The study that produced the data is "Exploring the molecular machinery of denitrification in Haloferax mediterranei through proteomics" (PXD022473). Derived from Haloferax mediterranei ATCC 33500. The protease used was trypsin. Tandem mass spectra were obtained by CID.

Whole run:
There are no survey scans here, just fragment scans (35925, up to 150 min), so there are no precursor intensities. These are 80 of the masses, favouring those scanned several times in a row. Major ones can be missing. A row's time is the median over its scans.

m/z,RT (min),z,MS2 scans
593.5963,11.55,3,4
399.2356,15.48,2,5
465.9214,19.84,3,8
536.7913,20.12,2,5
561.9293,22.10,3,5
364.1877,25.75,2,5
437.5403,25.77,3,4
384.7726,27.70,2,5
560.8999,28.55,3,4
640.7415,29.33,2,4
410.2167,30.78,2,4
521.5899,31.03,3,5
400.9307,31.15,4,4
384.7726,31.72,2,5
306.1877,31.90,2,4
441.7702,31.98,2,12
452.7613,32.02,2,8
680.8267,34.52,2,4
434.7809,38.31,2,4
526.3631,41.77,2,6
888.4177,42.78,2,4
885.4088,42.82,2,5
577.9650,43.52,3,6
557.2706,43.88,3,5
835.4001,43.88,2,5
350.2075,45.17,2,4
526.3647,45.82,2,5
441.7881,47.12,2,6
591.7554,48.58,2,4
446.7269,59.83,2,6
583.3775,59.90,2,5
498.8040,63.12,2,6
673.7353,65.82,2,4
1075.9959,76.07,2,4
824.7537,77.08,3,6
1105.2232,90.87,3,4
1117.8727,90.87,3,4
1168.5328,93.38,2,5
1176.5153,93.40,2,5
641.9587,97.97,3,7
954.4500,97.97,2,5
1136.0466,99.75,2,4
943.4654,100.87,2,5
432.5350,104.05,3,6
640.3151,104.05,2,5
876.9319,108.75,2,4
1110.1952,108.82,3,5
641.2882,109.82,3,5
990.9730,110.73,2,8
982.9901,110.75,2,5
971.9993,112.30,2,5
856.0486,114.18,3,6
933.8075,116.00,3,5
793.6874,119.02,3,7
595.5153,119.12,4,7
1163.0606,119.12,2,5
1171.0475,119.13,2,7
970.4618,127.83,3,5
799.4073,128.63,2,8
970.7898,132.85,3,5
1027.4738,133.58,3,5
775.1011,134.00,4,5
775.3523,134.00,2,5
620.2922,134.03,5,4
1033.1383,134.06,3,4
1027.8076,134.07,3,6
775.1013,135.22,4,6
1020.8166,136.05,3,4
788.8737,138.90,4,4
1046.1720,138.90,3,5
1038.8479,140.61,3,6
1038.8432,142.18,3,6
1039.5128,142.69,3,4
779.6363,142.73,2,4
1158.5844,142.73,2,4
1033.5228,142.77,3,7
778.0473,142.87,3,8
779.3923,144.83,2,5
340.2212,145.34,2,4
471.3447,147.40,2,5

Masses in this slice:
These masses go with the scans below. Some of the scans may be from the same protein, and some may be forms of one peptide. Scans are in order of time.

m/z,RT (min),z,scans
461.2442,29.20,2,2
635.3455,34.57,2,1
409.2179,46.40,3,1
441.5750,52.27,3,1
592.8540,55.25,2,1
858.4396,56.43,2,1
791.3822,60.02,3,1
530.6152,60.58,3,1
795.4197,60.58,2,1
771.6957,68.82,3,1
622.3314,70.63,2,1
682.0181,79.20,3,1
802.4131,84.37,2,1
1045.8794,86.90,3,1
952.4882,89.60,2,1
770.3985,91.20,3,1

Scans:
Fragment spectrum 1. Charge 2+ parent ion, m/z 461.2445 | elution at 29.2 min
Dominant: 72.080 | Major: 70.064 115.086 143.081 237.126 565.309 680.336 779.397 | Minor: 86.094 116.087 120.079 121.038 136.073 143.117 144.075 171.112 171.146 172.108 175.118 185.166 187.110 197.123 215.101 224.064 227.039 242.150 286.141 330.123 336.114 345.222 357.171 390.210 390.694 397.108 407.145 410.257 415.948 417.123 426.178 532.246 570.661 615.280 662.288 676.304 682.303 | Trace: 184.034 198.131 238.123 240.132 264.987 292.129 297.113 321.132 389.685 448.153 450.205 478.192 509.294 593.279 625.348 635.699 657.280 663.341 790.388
Annotated peaks:
  175.118 y1 +R
  345.222 y3 +AV
  565.309 y5 +GY
  680.336 y6 +D
  779.397 y7 +V
  390.210 y7 2+
  143.081 b2 +AA
  242.150 b3 +V
  357.171 b4 +D
  115.086 a2
  143.117 internal-AV-CO
  171.112 internal-AV
  215.101 internal-VD
  286.141 internal-AVD
  292.129 internal-GYA
  72.080 V immonium
  136.073 Y immonium
Possible peptides:
#1 AAVDGYAVR, probability 0.98

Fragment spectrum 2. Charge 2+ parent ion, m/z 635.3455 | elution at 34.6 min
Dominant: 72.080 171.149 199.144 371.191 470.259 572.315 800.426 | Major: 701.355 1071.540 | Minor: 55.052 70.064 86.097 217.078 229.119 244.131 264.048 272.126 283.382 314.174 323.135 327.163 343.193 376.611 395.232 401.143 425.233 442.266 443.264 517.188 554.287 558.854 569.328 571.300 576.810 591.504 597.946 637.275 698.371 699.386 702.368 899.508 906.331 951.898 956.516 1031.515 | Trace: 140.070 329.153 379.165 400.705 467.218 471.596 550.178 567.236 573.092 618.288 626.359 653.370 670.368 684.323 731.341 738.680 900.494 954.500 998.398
Annotated peaks:
  572.315 y6
  701.355 y7 +E
  800.426 y8 +V
  956.516 y10 +GV
  1071.540 y11 +D
  199.144 b2 +VV
  314.174 b3 +D
  371.191 b4 +G
  470.259 b5 +V
  569.328 b6 +V
  698.371 b7 +E
  684.323 y7-NH3
  171.149 a2
  442.266 a5
  229.119 internal-VE
  244.131 internal-TAA
  272.126 internal-VDG
  327.163 internal-PGTA
  70.064 P immonium
  72.080 V immonium
Possible peptides:
#1 VVDGVVEPGTAAR, probability 0.99

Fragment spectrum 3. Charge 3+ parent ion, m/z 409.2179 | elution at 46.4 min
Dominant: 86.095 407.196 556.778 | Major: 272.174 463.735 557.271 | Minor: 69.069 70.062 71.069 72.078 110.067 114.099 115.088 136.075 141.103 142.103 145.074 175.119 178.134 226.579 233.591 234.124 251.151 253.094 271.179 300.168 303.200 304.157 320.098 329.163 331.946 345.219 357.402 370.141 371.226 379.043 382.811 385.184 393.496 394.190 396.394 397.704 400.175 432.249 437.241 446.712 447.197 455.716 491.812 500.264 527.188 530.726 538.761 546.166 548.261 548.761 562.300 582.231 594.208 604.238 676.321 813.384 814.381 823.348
Annotated peaks:
  175.119 y1 +R
  345.219 y3 +GL
  432.249 y4 +S
  676.321 y6 +DE
  813.384 y7 +H
  407.196 y7 2+
  463.735 y8 2+ +L
  556.778 y9 2+ +W
  300.168 b2 +IW
  271.179 y2-NH3
  548.261 y9-NH3 2+
  272.174 a2
  251.151 internal-LH
  86.095 L/I immonium
Possible peptides:
#1 IWLHDESGLR, probability 0.99

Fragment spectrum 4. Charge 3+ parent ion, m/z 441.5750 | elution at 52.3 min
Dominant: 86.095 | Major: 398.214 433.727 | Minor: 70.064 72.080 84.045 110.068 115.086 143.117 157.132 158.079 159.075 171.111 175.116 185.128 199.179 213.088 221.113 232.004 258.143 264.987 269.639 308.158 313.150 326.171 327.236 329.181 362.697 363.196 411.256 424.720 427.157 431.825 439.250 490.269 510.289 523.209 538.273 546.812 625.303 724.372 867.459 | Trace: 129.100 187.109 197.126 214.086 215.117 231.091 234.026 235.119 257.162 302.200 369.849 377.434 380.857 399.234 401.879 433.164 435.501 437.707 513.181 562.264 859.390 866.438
Annotated peaks:
  175.116 y1 +R
  221.113 y3 2+ +HE
  538.273 y4 +P
  269.639 y4 2+
  625.303 y5 +S
  724.372 y6 +V
  398.214 y7 2+ +A
  866.438 y8 +A
  433.727 y8 2+
  490.269 y9 2+ +L
  546.812 y10 2+ +L
  424.720 y8-H2O 2+
  213.088 b2-H2O
  326.171 b3-H2O
  439.250 b4-H2O
  143.117 internal-AV-CO
  157.132 internal-LA-CO
  171.111 internal-AV
  185.128 internal-LA
  187.109 internal-VS
  235.119 internal-PH
  258.143 internal-AVS
  329.181 internal-AAVS
  70.064 P immonium
  72.080 V immonium
  84.045 E-H2O immonium
  86.095 L/I immonium
Possible peptides:
#1 ETLLAAVSPHER, probability 0.99

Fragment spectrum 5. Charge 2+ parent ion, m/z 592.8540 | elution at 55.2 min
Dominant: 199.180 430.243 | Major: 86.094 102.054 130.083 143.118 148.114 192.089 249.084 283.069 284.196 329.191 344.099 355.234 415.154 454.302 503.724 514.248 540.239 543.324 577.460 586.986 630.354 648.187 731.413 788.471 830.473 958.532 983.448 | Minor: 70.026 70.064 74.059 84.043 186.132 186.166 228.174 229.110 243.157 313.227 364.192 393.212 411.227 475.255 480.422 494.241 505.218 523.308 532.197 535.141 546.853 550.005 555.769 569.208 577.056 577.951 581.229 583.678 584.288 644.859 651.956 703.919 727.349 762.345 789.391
Annotated peaks:
  329.191 y3 +PGR
  430.243 y4 +T
  543.324 y5 +I
  630.354 y6 +S
  731.413 y7 +T
  830.473 y8 +V
  958.532 y10 +GA
  284.196 b3 +LIG
  355.234 b4 +A
  454.302 b5 +V
  199.180 a2
  70.064 P immonium
  74.059 T immonium
  86.094 L/I immonium
Possible peptides:
#1 LIGAVTSITPGR, probability 0.99

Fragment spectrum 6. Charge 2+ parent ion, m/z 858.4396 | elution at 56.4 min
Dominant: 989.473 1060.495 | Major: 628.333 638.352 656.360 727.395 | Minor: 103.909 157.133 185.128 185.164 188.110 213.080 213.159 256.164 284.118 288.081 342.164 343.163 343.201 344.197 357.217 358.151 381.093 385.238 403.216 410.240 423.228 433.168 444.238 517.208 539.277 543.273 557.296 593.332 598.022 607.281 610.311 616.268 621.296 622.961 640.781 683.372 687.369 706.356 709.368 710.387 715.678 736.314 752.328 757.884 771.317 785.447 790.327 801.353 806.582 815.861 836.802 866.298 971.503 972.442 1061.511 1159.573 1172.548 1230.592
Annotated peaks:
  607.281 y5
  706.356 y6 +V
  989.473 y9 +PAD
  1060.495 y10 +A
  1159.573 y11 +V
  1230.592 y12 +A
  185.128 b2 +AL
  256.164 b3 +A
  557.296 b6 +ETA
  656.360 b7 +V
  727.395 b8 +A
  972.442 y9-NH3
  539.277 b6-H2O
  638.352 b7-H2O
  157.133 a2
  433.168 internal-PGYD
Possible peptides:
#1 ALAETAVAPADVPGYDR, probability 0.99

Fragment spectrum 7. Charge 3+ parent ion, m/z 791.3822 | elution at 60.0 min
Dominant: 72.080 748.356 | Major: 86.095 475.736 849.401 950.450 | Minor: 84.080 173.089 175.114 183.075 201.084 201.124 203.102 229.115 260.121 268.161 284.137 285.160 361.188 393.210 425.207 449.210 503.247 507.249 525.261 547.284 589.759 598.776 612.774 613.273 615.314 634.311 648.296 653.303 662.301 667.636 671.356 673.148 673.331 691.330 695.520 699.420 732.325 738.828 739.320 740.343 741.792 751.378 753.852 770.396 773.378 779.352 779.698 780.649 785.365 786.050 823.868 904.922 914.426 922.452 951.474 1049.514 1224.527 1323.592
Annotated peaks:
  361.188 y3 +GER
  547.284 y5 +SV
  634.311 y6 +S
  691.330 y7 +G
  748.356 y8 +G
  849.401 y9 +T
  425.207 y9 2+
  950.450 y10 +T
  475.736 y10 2+
  1049.514 y11 +V
  525.261 y11 2+
  201.084 b2 +EA
  1224.527 b11
  612.774 b11 2+
  1323.592 b12 +V
  662.301 b12 2+
  673.331 y7-H2O
  615.314 y13-H2O 2+
  183.075 b2-H2O
  740.343 b7-H2O
  653.303 b12-H2O 2+
  173.089 a2
  785.365 precursor-H2O 3+
  201.124 internal-VT
  203.102 internal-TT
  229.115 internal-DL
  260.121 internal-TTG
  72.080 V immonium
  86.095 L/I immonium
  613.273 b11 2+ isotope
Possible peptides:
#1 EAIESDLDHDVVVTTGGSSVGER, probability 0.90

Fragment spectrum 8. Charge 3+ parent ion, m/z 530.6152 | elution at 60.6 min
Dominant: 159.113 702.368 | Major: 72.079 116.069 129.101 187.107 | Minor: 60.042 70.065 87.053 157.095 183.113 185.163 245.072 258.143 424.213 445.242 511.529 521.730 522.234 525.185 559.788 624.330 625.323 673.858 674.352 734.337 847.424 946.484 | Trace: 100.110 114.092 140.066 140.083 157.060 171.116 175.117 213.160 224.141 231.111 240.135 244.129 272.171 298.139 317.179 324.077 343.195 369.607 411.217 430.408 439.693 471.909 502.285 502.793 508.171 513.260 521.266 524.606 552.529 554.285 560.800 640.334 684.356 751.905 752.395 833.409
Annotated peaks:
  175.117 y1 +R
  272.171 y2 +P
  502.285 y8 2+
  624.330 y10 2+ +ED
  673.858 y11 2+ +V
  702.368 y12 2+ +G
  751.905 y13 2+ +V
  187.107 b2 +SV
  244.129 b3 +G
  343.195 b4 +V
  159.113 a2
  524.606 precursor-H2O 3+
  70.065 P immonium
  72.079 V immonium
Possible peptides:
#1 SVGVEDVTVFERPR, probability 0.99

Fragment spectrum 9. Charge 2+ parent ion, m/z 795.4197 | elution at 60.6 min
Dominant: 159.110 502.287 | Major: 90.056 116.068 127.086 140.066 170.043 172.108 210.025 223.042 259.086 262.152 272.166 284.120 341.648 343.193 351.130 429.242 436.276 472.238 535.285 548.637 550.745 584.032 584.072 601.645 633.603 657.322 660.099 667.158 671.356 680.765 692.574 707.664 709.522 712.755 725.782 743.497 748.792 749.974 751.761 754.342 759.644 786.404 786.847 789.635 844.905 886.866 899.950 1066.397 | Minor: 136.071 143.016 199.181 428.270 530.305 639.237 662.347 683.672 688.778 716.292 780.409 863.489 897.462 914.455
Annotated peaks:
  428.270 y3 +RPR
  502.287 y8 2+
  343.193 b4
  472.238 b5 +E
  159.110 a2
  786.404 precursor-H2O 2+
Possible peptides:
#1 SVGVEDVTVFERPR, probability 0.90

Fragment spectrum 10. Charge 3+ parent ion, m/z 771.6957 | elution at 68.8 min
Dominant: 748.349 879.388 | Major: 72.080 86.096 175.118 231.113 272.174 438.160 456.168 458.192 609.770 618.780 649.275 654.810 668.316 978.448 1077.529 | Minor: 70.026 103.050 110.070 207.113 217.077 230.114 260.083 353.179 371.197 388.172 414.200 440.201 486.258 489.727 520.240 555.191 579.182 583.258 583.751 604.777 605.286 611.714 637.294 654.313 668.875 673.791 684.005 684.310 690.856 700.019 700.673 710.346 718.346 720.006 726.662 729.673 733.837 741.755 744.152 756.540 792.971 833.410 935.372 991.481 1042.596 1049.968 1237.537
Annotated peaks:
  175.118 y1 +R
  520.240 y4 +DTE
  649.275 y5 +E
  748.349 y6 +V
  879.388 y7 +M
  440.201 y7 2+
  978.448 y8 +V
  489.727 y8 2+
  1077.529 y9 +V
  710.346 b7
  583.258 b12 2+
  618.780 b13 2+ +A
  668.316 b14 2+ +V
  609.770 b13-H2O 2+
  72.080 V immonium
  86.096 L/I immonium
  110.070 H immonium
Possible peptides:
#1 VHTGSDLPDGADAVVMVEDTER, probability 0.90

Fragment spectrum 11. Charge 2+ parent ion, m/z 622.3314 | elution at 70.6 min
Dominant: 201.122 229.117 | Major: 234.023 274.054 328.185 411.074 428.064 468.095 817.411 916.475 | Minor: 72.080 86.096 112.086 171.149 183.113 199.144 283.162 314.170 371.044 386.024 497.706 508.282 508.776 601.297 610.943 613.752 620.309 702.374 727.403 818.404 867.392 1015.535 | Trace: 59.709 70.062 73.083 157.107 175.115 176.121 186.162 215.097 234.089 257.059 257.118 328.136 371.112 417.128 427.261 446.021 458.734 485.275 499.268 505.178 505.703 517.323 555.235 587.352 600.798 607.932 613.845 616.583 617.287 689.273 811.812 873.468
Annotated peaks:
  587.352 y5
  702.374 y6 +D
  817.411 y7 +D
  916.475 y8 +V
  458.734 y8 2+
  1015.535 y9 +V
  508.282 y9 2+
  229.117 b2 +DI
  328.185 b3 +V
  427.261 b4 +V
  157.107 y1-H2O
  499.268 y9-H2O 2+
  201.122 a2
  171.149 internal-VV-CO
  199.144 internal-VV
  314.170 internal-VVD
  417.128 internal-DDAD
  72.080 V immonium
  86.096 L/I immonium
  112.086 R-NH3 immonium
  73.083 V immonium isotope
Possible peptides:
#1 DIVVDDADLLR, probability 0.99

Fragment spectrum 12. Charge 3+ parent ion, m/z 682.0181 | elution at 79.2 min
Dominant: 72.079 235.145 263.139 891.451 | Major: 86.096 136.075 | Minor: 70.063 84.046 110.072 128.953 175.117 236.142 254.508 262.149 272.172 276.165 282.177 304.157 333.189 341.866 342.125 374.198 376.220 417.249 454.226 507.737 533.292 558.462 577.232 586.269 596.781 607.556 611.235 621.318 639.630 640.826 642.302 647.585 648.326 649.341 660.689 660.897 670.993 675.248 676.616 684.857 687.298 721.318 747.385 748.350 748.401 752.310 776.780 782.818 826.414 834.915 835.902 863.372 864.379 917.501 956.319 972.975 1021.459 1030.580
Annotated peaks:
  175.117 y1 +R
  276.165 y2 +T
  333.189 y3 +G
  648.326 y6 +DSL
  747.385 y7 +V
  374.198 y7 2+
  917.501 y9 +GL
  1030.580 y10 +L
  834.915 y16 2+
  891.451 y17 2+ +L
  972.975 y18 2+ +Y
  263.139 b2 +VY
  376.220 b3 +L
  748.350 b7
  507.737 b9 2+ +HE
  826.414 y16-NH3 2+
  235.145 a2
  72.079 V immonium
  86.096 L/I immonium
  110.072 H immonium
  136.075 Y immonium
Possible peptides:
#1 VYLGDEAHELGLVDSLGTR, probability 0.99

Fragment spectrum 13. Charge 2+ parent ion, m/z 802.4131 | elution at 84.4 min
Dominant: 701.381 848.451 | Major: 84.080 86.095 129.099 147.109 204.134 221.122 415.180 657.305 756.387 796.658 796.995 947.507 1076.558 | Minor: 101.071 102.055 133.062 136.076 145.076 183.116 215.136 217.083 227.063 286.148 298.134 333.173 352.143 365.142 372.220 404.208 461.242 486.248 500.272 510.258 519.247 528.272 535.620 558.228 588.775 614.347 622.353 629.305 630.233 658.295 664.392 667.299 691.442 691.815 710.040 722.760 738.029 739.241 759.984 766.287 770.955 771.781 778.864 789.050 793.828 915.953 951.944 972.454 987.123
Annotated peaks:
  204.134 y2 +GK
  333.173 y3 +E
  404.208 y4 +A
  614.347 y6 +PL
  701.381 y7 +S
  848.451 y8 +F
  947.507 y9 +V
  1076.558 y10 +E
  415.180 b4
  528.272 b5 +L
  657.305 b6 +E
  756.387 b7 +V
  500.272 y5-NH3
  510.258 b5-H2O
  972.454 b9-H2O
  84.080 K-NH3 immonium
  86.095 L/I immonium
  102.055 E immonium
Possible peptides:
#1 LGDELEVFSPLAEGK, probability 0.99

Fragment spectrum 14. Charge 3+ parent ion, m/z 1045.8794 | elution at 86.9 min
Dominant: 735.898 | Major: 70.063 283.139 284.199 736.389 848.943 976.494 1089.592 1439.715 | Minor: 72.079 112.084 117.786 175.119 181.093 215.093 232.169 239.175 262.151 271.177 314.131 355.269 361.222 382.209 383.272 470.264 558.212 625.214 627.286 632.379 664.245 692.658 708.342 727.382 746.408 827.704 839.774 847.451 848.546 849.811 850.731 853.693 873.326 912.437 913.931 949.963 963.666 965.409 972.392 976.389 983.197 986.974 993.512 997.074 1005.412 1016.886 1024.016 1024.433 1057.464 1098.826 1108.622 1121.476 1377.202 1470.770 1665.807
Annotated peaks:
  175.119 y1 +R
  262.151 y2 +S
  361.222 y3 +V
  632.379 y6 +GLT
  746.408 y7 +N
  847.451 y8 +T
  976.494 y9 +E
  1089.592 y10 +I
  1470.770 y14
  735.898 y14 2+
  848.943 y16 2+ +PE
  949.963 y18 2+ +SD
  1377.202 y26 2+
  284.199 b3 +IAV
  383.272 b4 +V
  1108.622 b11
  1439.715 b14 +ESD
  1665.807 b16 +PE
  727.382 y14-NH3 2+
  355.269 a4
  283.139 internal-PGQ
  382.209 internal-PGQV
  70.063 P immonium
  72.079 V immonium
Possible peptides:
#1 IAVVPTGEELVESDPEPGQVIETNGLTVSR, probability 0.90

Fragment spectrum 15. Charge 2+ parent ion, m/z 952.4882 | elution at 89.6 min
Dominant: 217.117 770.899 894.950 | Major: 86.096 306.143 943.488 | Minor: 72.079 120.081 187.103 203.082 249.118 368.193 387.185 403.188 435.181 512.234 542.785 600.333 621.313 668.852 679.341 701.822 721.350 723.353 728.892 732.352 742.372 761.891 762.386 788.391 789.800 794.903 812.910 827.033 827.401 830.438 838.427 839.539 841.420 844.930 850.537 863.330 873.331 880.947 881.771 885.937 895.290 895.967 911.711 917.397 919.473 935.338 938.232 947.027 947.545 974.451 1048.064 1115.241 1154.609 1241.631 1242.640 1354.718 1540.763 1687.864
Annotated peaks:
  217.117 y2 +TP
  1154.609 b10
  1241.631 b11 +S
  621.313 b11 2+
  1354.718 b12 +I
  742.372 b13 2+ +E
  1540.763 b14 +G
  770.899 b14 2+
  1687.864 b15 +F
  894.950 b16 2+ +T
  732.352 y7-H2O
  668.852 b12-H2O 2+
  761.891 b14-H2O 2+
  762.386 b14-NH3 2+
  885.937 b16-H2O 2+
  943.488 precursor-H2O 2+
  306.143 internal-GFT
  387.185 internal-SIEG
  72.079 V immonium
  86.096 L/I immonium
  120.081 F immonium
  1242.640 b11 isotope
Possible peptides:
#1 LAELLDRDEVSIEGFTP, probability 0.70

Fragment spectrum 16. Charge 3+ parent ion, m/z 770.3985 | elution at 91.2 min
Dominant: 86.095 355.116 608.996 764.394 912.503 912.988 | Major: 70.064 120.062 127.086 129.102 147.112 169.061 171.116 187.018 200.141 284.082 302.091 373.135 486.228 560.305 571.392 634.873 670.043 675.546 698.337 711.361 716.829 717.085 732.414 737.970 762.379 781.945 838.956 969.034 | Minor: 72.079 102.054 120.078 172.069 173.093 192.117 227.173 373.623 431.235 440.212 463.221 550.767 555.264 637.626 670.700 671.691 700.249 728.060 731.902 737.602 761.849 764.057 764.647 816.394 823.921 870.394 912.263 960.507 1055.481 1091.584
Annotated peaks:
  571.392 y5
  634.873 y11 2+
  731.902 y13 2+ +GH
  838.956 y15 2+ +DV
  912.503 y16 2+ +F
  969.034 y17 2+ +L
  373.135 b4
  486.228 b5 +L
  960.507 y17-NH3 2+
  169.061 b2-H2O
  102.054 a1
  764.394 precursor-H2O 3+
  70.064 P immonium
  72.079 V immonium
  86.095 L/I immonium
Possible peptides:
#1 EGDALFDVGHELRPSDLGLLR, probability 0.90

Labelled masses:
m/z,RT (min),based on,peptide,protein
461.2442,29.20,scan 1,AAVDGYAVR,moeA2
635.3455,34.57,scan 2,VVDGVVEPGTAAR,moeA2
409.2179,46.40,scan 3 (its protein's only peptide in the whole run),IWLHDESGLR,qgd (rests on one peptide)
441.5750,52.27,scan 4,ETLLAAVSPHER,moeA2
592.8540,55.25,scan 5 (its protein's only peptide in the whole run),LIGAVTSITPGR,DUF368 domain-containing protein (I3R4Y9) (rests on one peptide)
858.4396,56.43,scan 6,ALAETAVAPADVPGYDR,moeA2
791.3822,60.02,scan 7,EAIESDLDHDVVVTTGGSSVGER,moeA2
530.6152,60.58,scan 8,SVGVEDVTVFERPR,moeA2
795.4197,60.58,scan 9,SVGVEDVTVFERPR,moeA2
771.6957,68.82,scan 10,VHTGSDLPDGADAVVMVEDTER,moeA2
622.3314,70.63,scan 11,DIVVDDADLLR,moeA2
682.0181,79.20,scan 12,VYLGDEAHELGLVDSLGTR,sppA
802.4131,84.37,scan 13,LGDELEVFSPLAEGK,moeA2
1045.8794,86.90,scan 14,IAVVPTGEELVESDPEPGQVIETNGLTVSR,moeA2
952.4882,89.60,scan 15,LAELLDRDEVSIEGFTP (uncertain),"sppA, if the peptide is right"
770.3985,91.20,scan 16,EGDALFDVGHELRPSDLGLLR,moeA2

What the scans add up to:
- Scans 1, 2, 4, 6, 7, 8, 9, 10, 11, 13, 14 and 16: 11 peptides of Molybdenum cofactor biosynthesis protein MoaA (moeA2, I3R6Z1). These scans cover residues 22-33, 46-71, 88-137, 148-212 and 225-258 of its 406 residues.